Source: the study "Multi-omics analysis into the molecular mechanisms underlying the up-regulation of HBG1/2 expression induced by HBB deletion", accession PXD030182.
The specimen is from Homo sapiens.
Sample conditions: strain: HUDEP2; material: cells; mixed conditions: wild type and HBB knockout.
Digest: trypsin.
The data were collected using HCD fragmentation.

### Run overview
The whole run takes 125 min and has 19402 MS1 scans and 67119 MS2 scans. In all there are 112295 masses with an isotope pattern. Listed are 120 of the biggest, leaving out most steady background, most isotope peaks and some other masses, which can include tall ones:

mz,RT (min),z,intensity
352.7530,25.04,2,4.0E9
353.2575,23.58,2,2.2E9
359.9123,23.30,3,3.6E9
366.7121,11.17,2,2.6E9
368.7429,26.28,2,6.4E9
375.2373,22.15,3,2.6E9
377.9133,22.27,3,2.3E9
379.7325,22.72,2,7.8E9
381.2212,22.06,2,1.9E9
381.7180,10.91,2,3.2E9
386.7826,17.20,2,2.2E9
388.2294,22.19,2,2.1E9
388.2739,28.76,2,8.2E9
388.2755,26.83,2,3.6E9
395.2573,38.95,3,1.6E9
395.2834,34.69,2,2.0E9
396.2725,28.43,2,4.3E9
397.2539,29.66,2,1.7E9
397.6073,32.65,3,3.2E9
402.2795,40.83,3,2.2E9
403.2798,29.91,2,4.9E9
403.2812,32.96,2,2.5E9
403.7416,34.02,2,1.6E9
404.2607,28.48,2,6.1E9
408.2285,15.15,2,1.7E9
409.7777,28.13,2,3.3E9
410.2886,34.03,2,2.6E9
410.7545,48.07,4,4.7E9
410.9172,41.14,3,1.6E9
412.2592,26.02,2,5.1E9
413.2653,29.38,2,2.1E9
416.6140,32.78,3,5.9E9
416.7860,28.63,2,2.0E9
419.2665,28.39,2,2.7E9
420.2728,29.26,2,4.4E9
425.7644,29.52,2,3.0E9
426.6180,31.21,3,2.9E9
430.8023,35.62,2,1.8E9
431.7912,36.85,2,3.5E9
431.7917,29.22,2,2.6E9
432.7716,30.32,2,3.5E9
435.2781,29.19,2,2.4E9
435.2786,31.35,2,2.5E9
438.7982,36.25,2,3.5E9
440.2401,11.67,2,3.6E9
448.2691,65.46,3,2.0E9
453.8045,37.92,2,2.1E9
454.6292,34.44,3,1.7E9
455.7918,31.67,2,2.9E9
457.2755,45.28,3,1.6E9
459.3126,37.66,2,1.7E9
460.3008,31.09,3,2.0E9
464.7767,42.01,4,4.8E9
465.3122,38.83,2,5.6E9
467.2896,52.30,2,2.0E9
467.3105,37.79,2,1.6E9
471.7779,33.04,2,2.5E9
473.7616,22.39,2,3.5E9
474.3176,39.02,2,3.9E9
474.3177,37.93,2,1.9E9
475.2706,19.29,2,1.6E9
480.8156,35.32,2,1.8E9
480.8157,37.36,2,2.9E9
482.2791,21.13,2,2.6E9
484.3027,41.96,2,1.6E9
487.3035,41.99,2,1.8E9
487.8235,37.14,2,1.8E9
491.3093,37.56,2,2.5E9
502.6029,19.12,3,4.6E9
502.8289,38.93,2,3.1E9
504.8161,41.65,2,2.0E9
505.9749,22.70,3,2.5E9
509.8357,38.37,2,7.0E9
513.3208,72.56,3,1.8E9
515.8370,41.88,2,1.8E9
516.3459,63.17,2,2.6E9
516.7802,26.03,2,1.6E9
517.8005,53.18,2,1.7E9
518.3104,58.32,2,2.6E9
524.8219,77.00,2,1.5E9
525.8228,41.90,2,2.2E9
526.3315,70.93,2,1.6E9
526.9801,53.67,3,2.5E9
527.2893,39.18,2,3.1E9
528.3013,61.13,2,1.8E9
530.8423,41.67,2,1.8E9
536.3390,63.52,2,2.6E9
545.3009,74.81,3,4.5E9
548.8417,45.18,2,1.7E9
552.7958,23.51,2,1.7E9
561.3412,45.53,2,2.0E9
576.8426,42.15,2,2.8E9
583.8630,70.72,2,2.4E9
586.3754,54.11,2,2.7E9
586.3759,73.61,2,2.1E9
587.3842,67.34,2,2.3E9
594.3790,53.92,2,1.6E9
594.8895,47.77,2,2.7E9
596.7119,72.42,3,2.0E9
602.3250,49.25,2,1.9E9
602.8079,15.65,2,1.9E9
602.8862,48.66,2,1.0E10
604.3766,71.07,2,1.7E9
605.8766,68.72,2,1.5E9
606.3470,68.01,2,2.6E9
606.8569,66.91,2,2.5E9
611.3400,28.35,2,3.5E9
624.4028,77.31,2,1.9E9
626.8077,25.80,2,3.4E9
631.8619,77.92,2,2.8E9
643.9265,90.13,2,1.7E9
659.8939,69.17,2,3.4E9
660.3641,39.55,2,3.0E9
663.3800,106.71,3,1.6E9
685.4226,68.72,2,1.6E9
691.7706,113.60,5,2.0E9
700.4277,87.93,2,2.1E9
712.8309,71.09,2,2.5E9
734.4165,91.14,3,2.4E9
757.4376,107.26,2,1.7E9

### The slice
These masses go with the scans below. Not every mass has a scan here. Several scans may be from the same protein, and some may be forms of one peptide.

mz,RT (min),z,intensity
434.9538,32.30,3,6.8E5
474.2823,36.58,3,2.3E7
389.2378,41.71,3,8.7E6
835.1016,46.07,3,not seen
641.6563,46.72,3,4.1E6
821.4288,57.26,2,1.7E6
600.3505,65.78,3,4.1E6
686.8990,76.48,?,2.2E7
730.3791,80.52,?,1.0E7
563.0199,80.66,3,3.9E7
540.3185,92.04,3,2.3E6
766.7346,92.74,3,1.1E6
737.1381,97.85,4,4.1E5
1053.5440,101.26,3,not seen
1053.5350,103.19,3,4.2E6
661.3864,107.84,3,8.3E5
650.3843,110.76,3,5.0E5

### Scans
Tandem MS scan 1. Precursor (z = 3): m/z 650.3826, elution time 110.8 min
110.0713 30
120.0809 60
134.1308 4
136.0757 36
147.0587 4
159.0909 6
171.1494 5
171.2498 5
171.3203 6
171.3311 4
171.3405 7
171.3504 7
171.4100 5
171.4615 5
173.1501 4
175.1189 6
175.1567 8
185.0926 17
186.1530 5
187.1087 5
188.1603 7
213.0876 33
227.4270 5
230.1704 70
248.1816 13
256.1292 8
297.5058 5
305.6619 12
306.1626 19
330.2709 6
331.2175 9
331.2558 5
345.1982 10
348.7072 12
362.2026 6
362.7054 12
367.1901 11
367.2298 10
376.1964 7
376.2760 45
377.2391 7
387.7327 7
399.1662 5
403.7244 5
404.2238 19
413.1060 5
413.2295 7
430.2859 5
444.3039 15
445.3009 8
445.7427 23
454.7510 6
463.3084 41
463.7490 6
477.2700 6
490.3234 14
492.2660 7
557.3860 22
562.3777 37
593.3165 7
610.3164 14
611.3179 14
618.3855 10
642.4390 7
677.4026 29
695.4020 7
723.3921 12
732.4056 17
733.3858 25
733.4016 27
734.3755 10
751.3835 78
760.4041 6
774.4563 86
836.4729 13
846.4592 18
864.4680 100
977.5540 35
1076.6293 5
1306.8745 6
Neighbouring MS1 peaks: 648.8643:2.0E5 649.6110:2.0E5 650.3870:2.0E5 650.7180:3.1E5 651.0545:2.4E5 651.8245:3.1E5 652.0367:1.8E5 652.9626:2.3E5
Peaks accounted for:
- y1, 376.2760
- y2, 463.3084
- y3, 562.3777
- y4, 677.4026
- y5, 774.4563
- y5++, 387.7327
- b1, 345.1982
- b2, 492.2660
- b3, 593.3165
- b5, 751.3835
- b6, 864.4680
- b7, 977.5540
- b8, 1076.6293
- y2-H2O, 445.3009
- b6-H2O, 846.4592
- a5, 723.3921
- a6, 836.4729
- int PD-CO, 185.0926
- int VS, 187.1087
- int PD, 213.0876
- imm. F, 120.0809
- intact tag, 230.1704
Top candidate: (+229.16)-DFTGTLIVVPDVSK(+229.16) [confident, 99%]

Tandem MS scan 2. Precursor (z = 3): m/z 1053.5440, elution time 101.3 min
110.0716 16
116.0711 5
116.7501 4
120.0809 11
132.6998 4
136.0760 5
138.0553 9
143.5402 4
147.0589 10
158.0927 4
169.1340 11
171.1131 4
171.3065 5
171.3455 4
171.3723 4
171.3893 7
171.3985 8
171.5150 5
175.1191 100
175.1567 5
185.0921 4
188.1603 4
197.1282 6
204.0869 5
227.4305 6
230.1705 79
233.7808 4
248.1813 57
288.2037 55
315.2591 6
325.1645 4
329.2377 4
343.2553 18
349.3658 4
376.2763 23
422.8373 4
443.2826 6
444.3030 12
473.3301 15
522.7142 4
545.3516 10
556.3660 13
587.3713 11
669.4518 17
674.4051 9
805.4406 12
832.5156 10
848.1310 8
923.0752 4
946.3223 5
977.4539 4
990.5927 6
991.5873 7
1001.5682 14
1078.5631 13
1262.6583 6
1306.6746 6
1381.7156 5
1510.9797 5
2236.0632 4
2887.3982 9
Peaks accounted for:
- y1, 376.2763
- y2, 473.3301
- y4, 587.3713
- y5, 674.4051
- y6, 805.4406
- y8, 1001.5682
- b1, 329.2377
- b2, 443.2826
- b3, 556.3660
- b4, 669.4518
- b5, 832.5156
- b7, 990.5927
- b18-NH3, 2236.0632
- imm. Y, 136.0760
- intact tag, 230.1705
- b7 13C, 991.5873
Top candidate: [+229.1629]-VNLIYGTISDGC[+71.0371]TEQSC[+71.0371]PVMSGGPK[+229.1629] at M+2 [fairly confident, 90%]

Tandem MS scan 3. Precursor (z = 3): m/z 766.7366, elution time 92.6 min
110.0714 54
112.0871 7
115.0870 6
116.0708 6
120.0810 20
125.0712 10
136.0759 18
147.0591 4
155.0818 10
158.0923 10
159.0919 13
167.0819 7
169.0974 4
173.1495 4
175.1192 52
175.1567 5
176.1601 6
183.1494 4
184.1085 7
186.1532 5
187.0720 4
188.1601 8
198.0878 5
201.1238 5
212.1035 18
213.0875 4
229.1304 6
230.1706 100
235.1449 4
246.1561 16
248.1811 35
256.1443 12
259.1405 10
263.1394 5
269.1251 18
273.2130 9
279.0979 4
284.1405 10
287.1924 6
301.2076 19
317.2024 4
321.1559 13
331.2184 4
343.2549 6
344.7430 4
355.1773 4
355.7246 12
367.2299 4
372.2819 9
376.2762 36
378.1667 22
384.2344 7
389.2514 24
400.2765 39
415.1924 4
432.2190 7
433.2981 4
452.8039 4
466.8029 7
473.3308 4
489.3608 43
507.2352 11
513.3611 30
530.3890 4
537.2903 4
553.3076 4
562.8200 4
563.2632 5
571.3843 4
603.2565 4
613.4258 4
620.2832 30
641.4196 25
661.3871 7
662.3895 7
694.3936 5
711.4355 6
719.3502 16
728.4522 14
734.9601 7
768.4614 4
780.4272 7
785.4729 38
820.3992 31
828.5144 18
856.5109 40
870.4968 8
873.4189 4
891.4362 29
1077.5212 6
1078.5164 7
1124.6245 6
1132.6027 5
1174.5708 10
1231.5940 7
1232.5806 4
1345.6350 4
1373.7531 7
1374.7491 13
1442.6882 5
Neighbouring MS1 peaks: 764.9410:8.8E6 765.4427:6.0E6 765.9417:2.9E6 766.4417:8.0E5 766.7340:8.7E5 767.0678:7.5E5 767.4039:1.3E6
Peaks accounted for:
- y1, 175.1192
- y2, 246.1561
- y4, 432.2190
- y5, 563.2632
- y6, 620.2832
- y7, 719.3502
- y8, 820.3992
- y9, 891.4362
- y10, 1077.5212
- y11, 1174.5708
- y12, 1231.5940
- y13, 1345.6350
- y14, 1442.6882
- b1, 301.2076
- b2, 400.2765
- b3, 513.3611
- b4, 641.4196
- b5, 728.4522
- b6, 785.4729
- b7, 856.5109
- b10, 1124.6245
- y1-NH3, 158.0923
- y2-NH3, 229.1304
- y4-NH3, 415.1924
- y6-NH3, 603.2565
- y9-H2O, 873.4189
- a1, 273.2130
- a2, 372.2819
- a4, 613.4258
- a7, 828.5144
- int PNG, 269.1251
- int PWA, 355.1773
- imm. R-NH3, 112.0871
- imm. W, 159.0919
- intact tag, 230.1706
- y10 13C, 1078.5164
Top candidate: (+229.16)-AVLQSGAPNGPWATVGMGEAR [confident, 99%]

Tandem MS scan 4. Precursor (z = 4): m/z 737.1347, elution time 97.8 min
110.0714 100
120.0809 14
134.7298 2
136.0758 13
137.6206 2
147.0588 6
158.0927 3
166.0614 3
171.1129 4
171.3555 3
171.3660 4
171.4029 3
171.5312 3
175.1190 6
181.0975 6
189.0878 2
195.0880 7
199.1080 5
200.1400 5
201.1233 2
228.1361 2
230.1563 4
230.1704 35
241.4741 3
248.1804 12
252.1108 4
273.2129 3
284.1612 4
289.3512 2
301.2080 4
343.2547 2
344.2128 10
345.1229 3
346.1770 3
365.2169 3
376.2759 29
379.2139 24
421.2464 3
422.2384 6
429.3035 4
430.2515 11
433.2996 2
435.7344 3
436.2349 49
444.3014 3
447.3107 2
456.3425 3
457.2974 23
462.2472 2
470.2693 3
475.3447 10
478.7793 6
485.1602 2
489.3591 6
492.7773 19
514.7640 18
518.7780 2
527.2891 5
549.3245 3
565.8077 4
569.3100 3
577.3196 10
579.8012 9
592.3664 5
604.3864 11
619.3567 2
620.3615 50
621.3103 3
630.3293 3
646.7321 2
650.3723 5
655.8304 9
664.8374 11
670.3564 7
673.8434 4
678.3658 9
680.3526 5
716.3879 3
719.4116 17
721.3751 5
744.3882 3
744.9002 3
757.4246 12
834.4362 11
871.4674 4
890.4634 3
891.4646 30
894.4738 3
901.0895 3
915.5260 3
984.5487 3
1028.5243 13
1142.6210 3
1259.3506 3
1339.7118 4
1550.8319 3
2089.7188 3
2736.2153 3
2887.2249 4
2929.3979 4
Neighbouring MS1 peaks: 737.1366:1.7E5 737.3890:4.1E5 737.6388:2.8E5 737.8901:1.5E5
Peaks accounted for:
- y1, 376.2759
- y2, 475.3447
- y3, 604.3864
- y4, 719.4116
- y5, 834.4362
- y6, 891.4646
- y7, 1028.5243
- y7++, 514.7640
- y10, 1339.7118
- y10++, 670.3564
- y14++, 894.4738
- b1, 344.2128
- b2, 457.2974
- b3, 620.3615
- b4, 757.4246
- b4++, 379.2139
- b5, 871.4674
- b5++, 436.2349
- b6, 984.5487
- b6++, 492.7773
- b7++, 579.8012
- b8++, 630.3293
- b9++, 673.8434
- b9-H2O++, 664.8374
- b10-H2O++, 721.3751
- a2, 429.3035
- a3, 592.3664
- int PT-CO, 171.1129
- int PT-H2O, 181.0975
- int TS, 189.0878
- int HG, 195.0880
- int PT, 199.1080
- int NL-CO, 200.1400
- int SL, 201.1233
- int NL, 228.1361
- int HN, 252.1108
- int FPT, 346.1770
- imm. H, 110.0714
- imm. F, 120.0809
- imm. Y, 136.0758
- intact tag, 230.1704
Top candidate: [+229.1629]-NLYHNLC[+71.0371]TSLFPTIHGN[+0.9840]DEVK[+229.1629] [fairly confident, 90%]

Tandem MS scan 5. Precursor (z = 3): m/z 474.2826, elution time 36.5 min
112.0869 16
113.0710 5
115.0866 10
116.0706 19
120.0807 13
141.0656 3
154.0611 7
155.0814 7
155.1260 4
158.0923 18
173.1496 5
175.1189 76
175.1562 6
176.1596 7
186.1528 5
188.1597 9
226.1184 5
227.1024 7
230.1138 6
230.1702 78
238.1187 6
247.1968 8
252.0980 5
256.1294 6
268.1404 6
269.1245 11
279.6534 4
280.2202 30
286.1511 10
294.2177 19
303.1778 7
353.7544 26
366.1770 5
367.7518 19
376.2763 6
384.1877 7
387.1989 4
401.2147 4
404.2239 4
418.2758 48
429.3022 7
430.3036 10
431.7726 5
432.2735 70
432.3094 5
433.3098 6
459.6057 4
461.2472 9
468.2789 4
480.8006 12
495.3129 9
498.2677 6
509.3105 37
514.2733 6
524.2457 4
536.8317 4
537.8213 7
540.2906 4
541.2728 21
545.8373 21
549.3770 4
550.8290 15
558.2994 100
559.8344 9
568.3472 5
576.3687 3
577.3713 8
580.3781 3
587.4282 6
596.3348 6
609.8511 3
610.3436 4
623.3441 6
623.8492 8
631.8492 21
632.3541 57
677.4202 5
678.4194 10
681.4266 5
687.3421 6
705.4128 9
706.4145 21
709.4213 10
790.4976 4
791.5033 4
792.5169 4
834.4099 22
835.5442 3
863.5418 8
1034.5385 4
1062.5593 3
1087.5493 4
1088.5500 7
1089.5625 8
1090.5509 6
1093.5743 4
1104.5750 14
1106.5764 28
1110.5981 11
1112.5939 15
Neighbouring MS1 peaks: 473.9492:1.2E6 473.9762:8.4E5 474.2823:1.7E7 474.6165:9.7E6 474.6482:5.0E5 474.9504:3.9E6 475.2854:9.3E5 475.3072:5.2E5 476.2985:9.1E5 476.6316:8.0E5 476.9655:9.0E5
Peaks accounted for:
- y1, 175.1189
- y2, 303.1778
- y3, 404.2239
- y4, 461.2472
- y5, 558.2994
- y5++, 279.6534
- y6, 687.3421
- y7, 834.4099
- b1, 587.4282
- b1++, 294.2177
- b2++, 367.7518
- b3, 863.5418
- b3++, 432.2735
- b4++, 480.8006
- b5++, 509.3105
- b6++, 559.8344
- y1-NH3, 158.0923
- y2-NH3, 286.1511
- y3-NH3, 387.1989
- y5-H2O, 540.2906
- y5-NH3, 541.2728
- b6-H2O++, 550.8290
- a3, 835.5442
- precursor-H2O+++, 468.2789
- int PGT-H2O, 238.1187
- int PGT, 256.1294
- int PGTQ, 384.1877
- imm. R-NH3, 112.0869
- imm. F, 120.0807
- intact tag, 230.1702
Top candidate: (+229.16)-K(+229.16)FEPGTQR [confident, 99%]

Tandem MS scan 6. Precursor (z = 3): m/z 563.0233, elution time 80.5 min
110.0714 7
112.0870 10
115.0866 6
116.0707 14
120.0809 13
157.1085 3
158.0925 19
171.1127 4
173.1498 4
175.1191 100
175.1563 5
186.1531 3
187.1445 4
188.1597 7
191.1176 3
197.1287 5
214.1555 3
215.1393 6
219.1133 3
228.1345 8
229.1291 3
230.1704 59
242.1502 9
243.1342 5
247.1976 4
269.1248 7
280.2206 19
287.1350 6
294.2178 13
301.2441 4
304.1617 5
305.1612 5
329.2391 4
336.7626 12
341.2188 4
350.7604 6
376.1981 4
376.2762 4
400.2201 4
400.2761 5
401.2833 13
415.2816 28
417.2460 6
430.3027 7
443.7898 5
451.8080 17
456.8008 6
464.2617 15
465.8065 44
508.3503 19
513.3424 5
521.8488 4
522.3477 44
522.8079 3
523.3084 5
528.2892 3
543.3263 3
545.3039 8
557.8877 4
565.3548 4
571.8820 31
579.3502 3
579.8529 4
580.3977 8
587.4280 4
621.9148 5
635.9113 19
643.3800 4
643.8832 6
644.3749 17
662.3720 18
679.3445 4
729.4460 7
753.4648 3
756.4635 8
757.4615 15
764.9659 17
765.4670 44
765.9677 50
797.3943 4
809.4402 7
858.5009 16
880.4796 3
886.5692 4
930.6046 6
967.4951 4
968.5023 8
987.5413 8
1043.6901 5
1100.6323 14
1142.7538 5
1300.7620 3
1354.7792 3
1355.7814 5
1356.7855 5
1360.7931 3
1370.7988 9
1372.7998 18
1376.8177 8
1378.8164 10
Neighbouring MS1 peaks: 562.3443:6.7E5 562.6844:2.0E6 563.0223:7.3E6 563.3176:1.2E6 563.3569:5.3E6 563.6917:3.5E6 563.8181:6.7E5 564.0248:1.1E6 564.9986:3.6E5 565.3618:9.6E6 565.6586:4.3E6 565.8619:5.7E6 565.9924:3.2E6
Peaks accounted for:
- y1, 175.1191
- y2, 304.1617
- y3, 417.2460
- y4, 545.3039
- y5, 644.3749
- y6, 757.4615
- y7, 858.5009
- y8, 987.5413
- y9, 1100.6323
- b1, 587.4280
- b1++, 294.2178
- b2++, 350.7604
- b3++, 415.2816
- b4, 930.6046
- b4++, 465.8065
- b5, 1043.6901
- b5++, 522.3477
- b6, 1142.7538
- b6++, 571.8820
- b7++, 635.9113
- y1-H2O, 157.1085
- y1-NH3, 158.0925
- y2-NH3, 287.1350
- y3-NH3, 400.2201
- b4-H2O++, 456.8008
- b5-H2O++, 513.3424
- int TI-CO, 187.1445
- int TI-H2O, 197.1287
- int QL-CO, 214.1555
- int TI, 215.1393
- int VQ, 228.1345
- int QL, 242.1502
- int LE, 243.1342
- int IVQ, 341.2188
- imm. R-NH3, 112.0870
- intact tag, 230.1704
Top candidate: (+229.16)-K(+229.16)LETIVQLER [confident, 99%]

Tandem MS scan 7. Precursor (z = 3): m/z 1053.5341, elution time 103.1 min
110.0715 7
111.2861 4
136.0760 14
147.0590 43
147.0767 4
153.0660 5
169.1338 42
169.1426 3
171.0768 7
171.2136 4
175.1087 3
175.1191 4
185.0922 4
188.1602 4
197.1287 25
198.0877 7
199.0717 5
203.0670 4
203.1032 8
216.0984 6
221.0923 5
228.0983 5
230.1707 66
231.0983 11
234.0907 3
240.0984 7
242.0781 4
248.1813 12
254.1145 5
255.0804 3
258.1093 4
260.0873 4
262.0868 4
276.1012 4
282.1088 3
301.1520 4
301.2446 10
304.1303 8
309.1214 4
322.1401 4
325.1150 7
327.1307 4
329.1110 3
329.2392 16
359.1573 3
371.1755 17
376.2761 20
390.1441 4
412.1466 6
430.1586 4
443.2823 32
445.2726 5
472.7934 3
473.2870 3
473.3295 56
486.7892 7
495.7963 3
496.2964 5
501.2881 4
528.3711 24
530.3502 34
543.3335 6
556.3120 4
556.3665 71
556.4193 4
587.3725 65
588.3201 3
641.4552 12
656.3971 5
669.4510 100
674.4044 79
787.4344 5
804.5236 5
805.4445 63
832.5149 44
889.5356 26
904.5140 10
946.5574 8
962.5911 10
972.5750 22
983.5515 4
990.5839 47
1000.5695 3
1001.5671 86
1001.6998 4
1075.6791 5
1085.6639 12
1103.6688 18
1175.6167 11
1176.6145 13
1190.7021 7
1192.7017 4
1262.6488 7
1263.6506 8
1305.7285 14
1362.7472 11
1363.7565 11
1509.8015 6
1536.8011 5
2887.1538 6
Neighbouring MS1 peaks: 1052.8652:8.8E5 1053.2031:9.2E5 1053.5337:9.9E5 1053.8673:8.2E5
Peaks accounted for:
- y1, 376.2761
- y2, 473.3295
- y3, 530.3502
- y4, 587.3725
- y5, 674.4044
- y6, 805.4445
- y7, 904.5140
- y8, 1001.5671
- y8++, 501.2881
- y9, 1175.6167
- y10, 1262.6488
- b1, 329.2392
- b2, 443.2823
- b3, 556.3665
- b4, 669.4510
- b5, 832.5149
- b6, 889.5356
- b7, 990.5839
- b8, 1103.6688
- b9, 1190.7021
- b10, 1305.7285
- b11, 1362.7472
- b12, 1536.8011
- y5-H2O, 656.3971
- y6-H2O, 787.4344
- y8-H2O, 983.5515
- b7-H2O, 972.5750
- b8-H2O, 1085.6639
- a1, 301.2446
- a3, 528.3711
- a4, 641.4552
- a5, 804.5236
- a7, 962.5911
- a8, 1075.6791
- int PV-CO, 169.1338
- int PV, 197.1287
- int QS-H2O, 198.0877
- int SD, 203.0670
- int TE-CO, 203.1032
- int QS, 216.0984
- int YG, 221.0923
- int TE, 231.0983
- int SC[+71.0371]-CO, 234.0907
- int EQ-H2O, 240.0984
- int SDG-H2O, 242.0781
- int EQ, 258.1093
- int SDG, 260.0873
- int SC[+71.0371], 262.0868
- int C[+71.0371]T, 276.1012
- int YGT-H2O, 304.1303
- int YGT, 322.1401
- int TEQ, 359.1573
- int C[+71.0371]PV, 371.1755
- int QSC[+71.0371], 390.1441
- imm. Y, 136.0760
- intact tag, 230.1707
- y9 13C, 1176.6145
- y10 13C, 1263.6506
- b11 13C, 1363.7565
Top candidate: [+229.1629]-VNLIYGTISDGC[+71.0371]TEQSC[+71.0371]PVMSGGPK[+229.1629] at M+2 [fairly confident, 90%]

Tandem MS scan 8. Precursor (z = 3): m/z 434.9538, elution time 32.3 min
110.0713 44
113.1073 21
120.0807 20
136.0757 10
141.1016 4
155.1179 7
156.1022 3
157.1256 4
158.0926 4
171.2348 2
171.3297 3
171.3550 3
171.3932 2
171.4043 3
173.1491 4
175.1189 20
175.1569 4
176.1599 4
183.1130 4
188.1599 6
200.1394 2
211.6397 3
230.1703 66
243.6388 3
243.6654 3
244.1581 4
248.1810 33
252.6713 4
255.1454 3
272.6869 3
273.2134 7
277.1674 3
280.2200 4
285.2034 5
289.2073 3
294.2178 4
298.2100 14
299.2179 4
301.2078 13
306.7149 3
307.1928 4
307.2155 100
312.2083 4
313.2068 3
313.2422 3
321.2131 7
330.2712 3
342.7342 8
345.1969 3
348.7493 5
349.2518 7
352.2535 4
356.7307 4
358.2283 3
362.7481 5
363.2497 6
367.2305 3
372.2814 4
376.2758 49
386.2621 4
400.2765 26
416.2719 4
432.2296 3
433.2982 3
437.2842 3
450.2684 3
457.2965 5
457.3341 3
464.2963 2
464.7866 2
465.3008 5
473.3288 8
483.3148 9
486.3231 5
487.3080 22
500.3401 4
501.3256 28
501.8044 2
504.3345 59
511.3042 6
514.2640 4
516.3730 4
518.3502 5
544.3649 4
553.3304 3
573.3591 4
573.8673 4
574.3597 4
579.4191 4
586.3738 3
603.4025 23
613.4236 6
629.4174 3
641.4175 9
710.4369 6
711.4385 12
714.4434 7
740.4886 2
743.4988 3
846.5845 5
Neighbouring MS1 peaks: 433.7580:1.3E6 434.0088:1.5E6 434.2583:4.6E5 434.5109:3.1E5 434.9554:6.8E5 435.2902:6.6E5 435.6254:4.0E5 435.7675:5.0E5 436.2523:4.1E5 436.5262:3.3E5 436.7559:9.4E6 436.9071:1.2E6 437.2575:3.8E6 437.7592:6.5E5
Peaks accounted for: no ion series assigned
Top candidate: unknown

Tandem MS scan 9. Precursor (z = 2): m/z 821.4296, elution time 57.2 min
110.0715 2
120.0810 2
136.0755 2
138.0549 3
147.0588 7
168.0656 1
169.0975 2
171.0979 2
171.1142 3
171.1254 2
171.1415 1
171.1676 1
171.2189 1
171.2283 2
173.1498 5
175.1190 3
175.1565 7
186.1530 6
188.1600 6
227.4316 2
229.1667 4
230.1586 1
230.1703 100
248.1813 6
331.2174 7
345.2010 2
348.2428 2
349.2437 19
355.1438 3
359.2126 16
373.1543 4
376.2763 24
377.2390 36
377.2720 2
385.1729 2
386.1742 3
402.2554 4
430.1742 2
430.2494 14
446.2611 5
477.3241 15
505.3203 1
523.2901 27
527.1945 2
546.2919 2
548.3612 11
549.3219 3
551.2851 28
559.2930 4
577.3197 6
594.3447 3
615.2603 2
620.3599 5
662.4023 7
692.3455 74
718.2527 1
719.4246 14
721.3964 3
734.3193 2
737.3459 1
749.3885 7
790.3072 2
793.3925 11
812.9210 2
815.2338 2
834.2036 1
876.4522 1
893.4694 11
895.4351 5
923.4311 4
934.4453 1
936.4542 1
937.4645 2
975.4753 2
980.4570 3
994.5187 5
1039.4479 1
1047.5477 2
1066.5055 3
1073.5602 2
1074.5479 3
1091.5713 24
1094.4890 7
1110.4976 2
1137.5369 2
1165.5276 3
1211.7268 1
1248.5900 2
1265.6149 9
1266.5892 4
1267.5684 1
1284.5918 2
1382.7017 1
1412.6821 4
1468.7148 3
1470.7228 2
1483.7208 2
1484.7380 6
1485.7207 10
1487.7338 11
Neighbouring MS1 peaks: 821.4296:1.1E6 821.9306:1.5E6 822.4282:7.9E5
Peaks accounted for:
- y1, 376.2763
- y2, 477.3241
- y3, 548.3612
- y4, 662.4023
- y5, 719.4246
- y6, 893.4694
- y7, 994.5187
- y8, 1091.5713
- y8++, 546.2919
- y9, 1265.6149
- b1, 377.2390
- b2, 551.2851
- b4, 749.3885
- b5, 923.4311
- b6, 980.4570
- b7, 1094.4890
- b8, 1165.5276
- b9, 1266.5892
- y6-NH3, 876.4522
- y8-H2O, 1073.5602
- y8-NH3, 1074.5479
- a1, 349.2437
- a2, 523.2901
- a5, 895.4351
- a7, 1066.5055
- a8, 1137.5369
- precursor-NH3++, 812.9210
- int C[+71.0371]PT-H2O, 355.1438
- int C[+71.0371]PT, 373.1543
- int PTC[+71.0371]G, 430.1742
- int PTC[+71.0371]GNA, 615.2603
- imm. F, 120.0810
- intact tag, 230.1703
Top candidate: [+229.1629]-FC[+71.0371]PTC[+71.0371]GNATK[+229.1629] [fairly confident, 90%]

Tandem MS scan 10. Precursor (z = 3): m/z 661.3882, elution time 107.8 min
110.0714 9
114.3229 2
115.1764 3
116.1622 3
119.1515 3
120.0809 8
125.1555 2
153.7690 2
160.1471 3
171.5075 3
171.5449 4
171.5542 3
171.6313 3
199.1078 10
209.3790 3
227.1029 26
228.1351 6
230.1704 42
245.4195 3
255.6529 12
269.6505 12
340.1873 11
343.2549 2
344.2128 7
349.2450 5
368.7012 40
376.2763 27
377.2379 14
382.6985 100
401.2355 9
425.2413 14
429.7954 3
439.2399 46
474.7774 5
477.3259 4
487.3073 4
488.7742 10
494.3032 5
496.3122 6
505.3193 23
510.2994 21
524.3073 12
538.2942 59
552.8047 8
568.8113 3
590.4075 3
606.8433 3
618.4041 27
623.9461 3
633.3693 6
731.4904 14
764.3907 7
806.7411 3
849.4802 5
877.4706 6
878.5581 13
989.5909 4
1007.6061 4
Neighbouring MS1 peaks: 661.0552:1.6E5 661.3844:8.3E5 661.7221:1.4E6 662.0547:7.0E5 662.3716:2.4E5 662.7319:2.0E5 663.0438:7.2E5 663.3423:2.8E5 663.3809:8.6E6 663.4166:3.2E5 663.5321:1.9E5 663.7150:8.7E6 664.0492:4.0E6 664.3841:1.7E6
Peaks accounted for:
- y1, 376.2763
- y2, 505.3193
- y3, 618.4041
- y4, 731.4904
- y5, 878.5581
- b1, 344.2128
- b2, 401.2355
- b3, 538.2942
- b3++, 269.6505
- b5, 764.3907
- b5++, 382.6985
- b6, 877.4706
- b6++, 439.2399
- b7++, 488.7742
- b8++, 552.8047
- y2-H2O, 487.3073
- y6-NH3, 989.5909
- a3, 510.2994
- a6, 849.4802
- int PE-CO, 199.1078
- int PE, 227.1029
- int VQ, 228.1351
- int PEI, 340.1873
- imm. H, 110.0714
- imm. F, 120.0809
- intact tag, 230.1704
Top candidate: (+229.16)-NGHPEIVQFLLEK(+229.16) [confident, 99%]

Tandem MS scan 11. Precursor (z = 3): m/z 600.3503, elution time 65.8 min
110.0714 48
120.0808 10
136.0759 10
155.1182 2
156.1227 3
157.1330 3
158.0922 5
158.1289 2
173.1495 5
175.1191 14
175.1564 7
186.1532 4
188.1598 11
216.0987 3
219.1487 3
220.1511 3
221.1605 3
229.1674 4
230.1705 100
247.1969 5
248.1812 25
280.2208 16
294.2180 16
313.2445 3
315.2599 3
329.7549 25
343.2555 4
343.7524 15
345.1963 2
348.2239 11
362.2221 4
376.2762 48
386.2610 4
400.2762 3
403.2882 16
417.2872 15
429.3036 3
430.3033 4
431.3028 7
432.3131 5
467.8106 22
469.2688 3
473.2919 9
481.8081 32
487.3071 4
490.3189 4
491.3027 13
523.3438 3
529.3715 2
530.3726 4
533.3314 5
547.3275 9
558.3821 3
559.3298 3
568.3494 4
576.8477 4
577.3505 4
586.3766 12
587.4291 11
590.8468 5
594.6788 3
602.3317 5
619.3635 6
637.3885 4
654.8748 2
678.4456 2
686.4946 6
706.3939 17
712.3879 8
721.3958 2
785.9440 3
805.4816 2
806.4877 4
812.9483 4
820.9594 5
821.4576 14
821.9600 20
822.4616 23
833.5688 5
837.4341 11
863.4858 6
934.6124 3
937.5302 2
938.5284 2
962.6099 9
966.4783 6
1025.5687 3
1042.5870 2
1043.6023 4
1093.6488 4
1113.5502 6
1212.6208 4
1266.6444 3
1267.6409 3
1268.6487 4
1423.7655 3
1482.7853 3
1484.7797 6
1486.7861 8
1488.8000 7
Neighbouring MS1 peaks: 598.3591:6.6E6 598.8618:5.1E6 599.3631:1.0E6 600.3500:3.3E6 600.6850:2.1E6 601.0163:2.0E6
Peaks accounted for:
- y1, 376.2762
- y2, 491.3027
- y3, 619.3635
- y4, 706.3939
- y5, 837.4341
- y6, 966.4783
- y7, 1113.5502
- y8, 1212.6208
- b1, 587.4291
- b1++, 294.2180
- b2, 686.4946
- b2++, 343.7524
- b3, 833.5688
- b3++, 417.2872
- b4, 962.6099
- b4++, 481.8081
- b5, 1093.6488
- b5++, 547.3275
- b6++, 590.8468
- b7++, 654.8748
- b8, 1423.7655
- b8++, 712.3879
- y2-H2O, 473.2919
- y3-NH3, 602.3317
- a4, 934.6124
- precursor-NH3+++, 594.6788
- imm. F, 120.0808
- intact tag, 230.1705
Top candidate: (+229.16)-K(+229.16)VFEMSQDK(+229.16) [confident, 99%]

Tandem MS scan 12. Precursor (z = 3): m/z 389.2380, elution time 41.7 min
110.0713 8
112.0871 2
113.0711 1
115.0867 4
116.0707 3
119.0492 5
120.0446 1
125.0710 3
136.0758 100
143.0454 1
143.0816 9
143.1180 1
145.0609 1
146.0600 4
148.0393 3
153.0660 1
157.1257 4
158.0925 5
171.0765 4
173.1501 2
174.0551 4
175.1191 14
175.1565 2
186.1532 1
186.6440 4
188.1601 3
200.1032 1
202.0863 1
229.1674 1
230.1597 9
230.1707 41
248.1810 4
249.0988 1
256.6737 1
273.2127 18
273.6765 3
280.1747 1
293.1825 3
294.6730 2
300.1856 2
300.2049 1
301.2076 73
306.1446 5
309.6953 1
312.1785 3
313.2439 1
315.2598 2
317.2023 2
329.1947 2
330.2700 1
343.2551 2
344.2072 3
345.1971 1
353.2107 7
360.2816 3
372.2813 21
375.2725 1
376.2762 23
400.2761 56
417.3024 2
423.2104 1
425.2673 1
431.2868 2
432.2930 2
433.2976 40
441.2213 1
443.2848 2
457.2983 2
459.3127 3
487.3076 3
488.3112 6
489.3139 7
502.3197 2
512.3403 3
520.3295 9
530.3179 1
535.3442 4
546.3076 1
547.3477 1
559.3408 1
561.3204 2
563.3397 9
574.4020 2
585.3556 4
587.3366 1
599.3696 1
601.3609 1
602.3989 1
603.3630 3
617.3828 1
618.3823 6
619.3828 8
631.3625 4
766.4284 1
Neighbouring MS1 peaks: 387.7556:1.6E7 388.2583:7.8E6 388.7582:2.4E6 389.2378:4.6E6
Peaks accounted for:
- y1, 376.2762
- y2, 433.2976
- y3, 520.3295
- y4, 603.3630
- y5, 766.4284
- b1, 301.2076
- b2, 400.2761
- b3, 563.3397
- y3-H2O, 502.3197
- y4-H2O, 585.3556
- y4-H2O++, 293.1825
- a1, 273.2127
- a2, 372.2813
- a3, 535.3442
- int T(-18.01)S-CO, 143.0816
- int SG, 145.0609
- int T(-18.01)S-H2O, 153.0660
- int T(-18.01)S, 171.0765
- imm. Y, 136.0758
- intact tag, 230.1707
Top candidate: (+229.16)-AVYT(-18.01)SGK(+229.16) [fairly confident, 90%]

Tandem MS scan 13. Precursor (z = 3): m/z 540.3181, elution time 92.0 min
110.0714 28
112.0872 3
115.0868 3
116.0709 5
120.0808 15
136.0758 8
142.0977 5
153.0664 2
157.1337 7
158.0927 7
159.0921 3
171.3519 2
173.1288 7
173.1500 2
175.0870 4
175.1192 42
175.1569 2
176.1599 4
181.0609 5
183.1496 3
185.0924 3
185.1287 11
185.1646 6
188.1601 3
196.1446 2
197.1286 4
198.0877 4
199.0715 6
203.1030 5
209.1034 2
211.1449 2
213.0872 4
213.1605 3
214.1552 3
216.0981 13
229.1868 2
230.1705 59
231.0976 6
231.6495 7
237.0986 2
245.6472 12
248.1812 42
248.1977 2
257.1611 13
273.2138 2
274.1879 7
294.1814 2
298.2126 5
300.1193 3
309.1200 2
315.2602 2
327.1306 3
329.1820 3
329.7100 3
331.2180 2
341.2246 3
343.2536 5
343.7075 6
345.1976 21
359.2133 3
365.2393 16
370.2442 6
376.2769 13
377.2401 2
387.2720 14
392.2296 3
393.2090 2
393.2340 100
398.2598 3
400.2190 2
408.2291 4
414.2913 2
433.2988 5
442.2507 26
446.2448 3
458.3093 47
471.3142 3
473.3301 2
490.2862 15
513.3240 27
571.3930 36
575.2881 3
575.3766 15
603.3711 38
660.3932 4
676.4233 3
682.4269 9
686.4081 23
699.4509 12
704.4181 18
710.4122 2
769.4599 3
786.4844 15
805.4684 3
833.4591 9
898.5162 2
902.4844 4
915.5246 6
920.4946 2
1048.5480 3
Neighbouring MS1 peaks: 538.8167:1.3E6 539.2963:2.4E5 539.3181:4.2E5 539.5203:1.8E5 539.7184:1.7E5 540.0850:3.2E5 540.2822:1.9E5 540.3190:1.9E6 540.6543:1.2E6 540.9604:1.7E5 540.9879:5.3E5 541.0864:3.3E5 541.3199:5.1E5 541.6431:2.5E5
Peaks accounted for:
- y1, 175.1192
- y2, 274.1879
- y3, 387.2720
- y4, 458.3093
- y5, 571.3930
- y6, 699.4509
- y7, 786.4844
- y8, 915.5246
- b1, 393.2340
- b2, 490.2862
- b3, 603.3711
- b4, 704.4181
- b5, 833.4591
- b6, 920.4946
- b7, 1048.5480
- y1-NH3, 158.0927
- y2-NH3, 257.1611
- y3-NH3, 370.2442
- y6-NH3, 682.4269
- y7-NH3, 769.4599
- b4-H2O, 686.4081
- b6-H2O, 902.4844
- a1, 365.2393
- a3, 575.3766
- a4, 676.4233
- a5, 805.4684
- int LA-CO, 157.1337
- int PL-CO, 183.1496
- int LA, 185.1287
- int LV-CO, 185.1646
- int SQ-H2O, 198.0877
- int TE-CO, 203.1030
- int PL, 211.1449
- int TE-H2O, 213.0872
- int LV, 213.1605
- int SQ, 216.0981
- int TE, 231.0976
- int LAL, 298.2126
- int SQL, 329.1820
- int SQLA, 400.2190
- imm. R-NH3, 112.0872
- imm. Y, 136.0758
- intact tag, 230.1705
Top candidate: (+229.16)-YPLTESQLALVR [confident, 99%]

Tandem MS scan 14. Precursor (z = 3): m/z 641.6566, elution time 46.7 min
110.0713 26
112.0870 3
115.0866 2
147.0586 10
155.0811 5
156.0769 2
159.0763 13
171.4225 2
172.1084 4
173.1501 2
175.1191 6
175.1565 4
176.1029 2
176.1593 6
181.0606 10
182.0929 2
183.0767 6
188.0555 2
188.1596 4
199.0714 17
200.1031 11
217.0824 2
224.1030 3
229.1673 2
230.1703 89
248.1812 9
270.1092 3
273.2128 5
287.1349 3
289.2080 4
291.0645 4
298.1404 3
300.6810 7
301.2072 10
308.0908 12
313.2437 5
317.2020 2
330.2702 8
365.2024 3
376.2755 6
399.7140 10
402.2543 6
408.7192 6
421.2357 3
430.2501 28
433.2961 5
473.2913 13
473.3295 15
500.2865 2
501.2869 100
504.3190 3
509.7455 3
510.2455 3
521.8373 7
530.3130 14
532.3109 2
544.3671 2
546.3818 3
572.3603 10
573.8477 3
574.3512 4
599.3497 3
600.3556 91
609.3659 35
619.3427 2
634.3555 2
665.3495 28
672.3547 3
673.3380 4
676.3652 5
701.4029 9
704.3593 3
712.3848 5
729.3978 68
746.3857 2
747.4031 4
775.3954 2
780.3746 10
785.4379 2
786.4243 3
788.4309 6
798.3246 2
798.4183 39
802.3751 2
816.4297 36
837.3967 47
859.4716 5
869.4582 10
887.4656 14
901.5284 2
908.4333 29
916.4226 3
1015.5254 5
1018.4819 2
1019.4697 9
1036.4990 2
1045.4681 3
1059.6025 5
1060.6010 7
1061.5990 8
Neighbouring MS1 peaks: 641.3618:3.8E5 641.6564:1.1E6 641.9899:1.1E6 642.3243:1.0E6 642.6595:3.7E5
Peaks accounted for:
- y2, 308.0908
- y3, 665.3495
- y4, 780.3746
- y5, 837.3967
- y6, 908.4333
- y7, 1036.4990
- b1, 301.2072
- b2, 430.2501
- b3, 501.2869
- b4, 600.3556
- b5, 729.3978
- b6, 816.4297
- b7, 887.4656
- b8, 1015.5254
- y7-H2O, 1018.4819
- y7-NH3, 1019.4697
- y7-H2O++, 509.7455
- b6-H2O, 798.4183
- b7-H2O, 869.4582
- a1, 273.2128
- a2, 402.2543
- a3, 473.2913
- a4, 572.3603
- a5, 701.4029
- a6, 788.4309
- a7, 859.4716
- int SA, 159.0763
- int AQ-CO, 172.1084
- int ES-H2O, 199.0714
- int AQ, 200.1031
- int ES, 217.0824
- int SAQ, 287.1349
- int K[+229.1629]C[+71.0371]-CO, 504.3190
- int GDK[+229.1629], 530.3130
- int K[+229.1629]C[+71.0371], 532.3109
- int GDK[+229.1629]C[+71.0371], 704.3593
- intact tag, 230.1703
- y7-H2O++ 13C, 510.2455
Top candidate: [+229.1629]-AEAVESAQAGDK[+229.1629]C[+71.0371]D [fairly confident, 90%]

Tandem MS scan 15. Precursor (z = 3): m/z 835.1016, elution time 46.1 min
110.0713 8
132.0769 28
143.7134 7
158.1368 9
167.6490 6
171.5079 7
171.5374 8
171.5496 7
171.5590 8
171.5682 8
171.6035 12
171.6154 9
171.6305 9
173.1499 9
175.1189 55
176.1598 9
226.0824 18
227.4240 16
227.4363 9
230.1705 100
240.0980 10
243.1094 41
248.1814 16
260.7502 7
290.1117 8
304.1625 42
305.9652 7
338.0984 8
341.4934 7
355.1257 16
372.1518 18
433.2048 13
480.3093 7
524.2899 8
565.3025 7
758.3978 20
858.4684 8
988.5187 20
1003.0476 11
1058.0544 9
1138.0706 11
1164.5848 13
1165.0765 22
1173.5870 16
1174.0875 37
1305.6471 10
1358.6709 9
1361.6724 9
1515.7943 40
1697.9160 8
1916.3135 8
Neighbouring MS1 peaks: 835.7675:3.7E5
Peaks accounted for:
- y1, 175.1189
- y2, 304.1625
- y3, 433.2048
- y6++, 524.2899
- y8, 1305.6471
- y10, 1515.7943
- y10++, 758.3978
- b2, 243.1094
- b3, 372.1518
- b6, 988.5187
- b15++, 1165.0765
- y13-NH3++, 1058.0544
- b2-NH3, 226.0824
- b3-NH3, 355.1257
- intact tag, 230.1705
Top candidate: NQEQMK(+229.16)PLEEK(+229.16)QEEER [confident, 99%]

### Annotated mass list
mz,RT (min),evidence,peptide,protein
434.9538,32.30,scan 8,unlabelled,-
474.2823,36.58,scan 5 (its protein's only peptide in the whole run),(+229.16)-K(+229.16)FEPGTQR,MOB3A (or a close relative) (rests on one peptide)
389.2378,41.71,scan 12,(+229.16)-AVYT(-18.01)SGK(+229.16),MCM6
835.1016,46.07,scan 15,NQEQMK(+229.16)PLEEK(+229.16)QEEER,PSMC1
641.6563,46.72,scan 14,[+229.1629]-AEAVESAQAGDK[+229.1629]C[+71.0371]D,MCM6
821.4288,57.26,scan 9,[+229.1629]-FC[+71.0371]PTC[+71.0371]GNATK[+229.1629],NUDT12
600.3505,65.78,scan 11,(+229.16)-K(+229.16)VFEMSQDK(+229.16),MCM6
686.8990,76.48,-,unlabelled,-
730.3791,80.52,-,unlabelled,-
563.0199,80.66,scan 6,(+229.16)-K(+229.16)LETIVQLER,NFE2
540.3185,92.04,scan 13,(+229.16)-YPLTESQLALVR,NFE2
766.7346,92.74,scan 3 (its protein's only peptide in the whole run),(+229.16)-AVLQSGAPNGPWATVGMGEAR,ACHE (rests on one peptide)
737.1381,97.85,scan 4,[+229.1629]-NLYHNLC[+71.0371]TSLFPTIHGN[+0.9840]DEVK[+229.1629],MCM6
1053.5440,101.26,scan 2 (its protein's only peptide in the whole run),[+229.1629]-VNLIYGTISDGC[+71.0371]TEQSC[+71.0371]PVMSGGPK[+229.1629] at M+2,MOB3A (rests on one peptide)
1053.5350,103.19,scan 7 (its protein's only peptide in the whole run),[+229.1629]-VNLIYGTISDGC[+71.0371]TEQSC[+71.0371]PVMSGGPK[+229.1629] at M+2,MOB3A (rests on one peptide)
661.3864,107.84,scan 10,(+229.16)-NGHPEIVQFLLEK(+229.16),NUDT12
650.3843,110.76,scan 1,(+229.16)-DFTGTLIVVPDVSK(+229.16),MCM6

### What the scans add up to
- Scans 1, 4, 11, 12 and 14: 5 peptides of DNA replication licensing factor MCM6 (MCM6, Q14566). These scans cover residues 230-256, 336-365 and 416-422 of its 821 residues.
- Scans 2, 5 and 7: 2 peptides of MOB kinase activator 3A (MOB3A, Q96BX8). These scans cover residues 21-28 and 72-96 of its 217 residues. 1 of the peptides could also come from a close relative.
- Scans 6 and 13: 2 peptides of Transcription factor NF-E2 45 kDa subunit (NFE2, Q16621). These scans cover residues 257-268 and 287-296 of its 373 residues.
- Scans 9 and 10: 2 peptides of NAD-capped RNA hydrolase NUDT12 (NUDT12, Q9BQG2). These scans cover residues 56-68 and 283-292 of its 462 residues.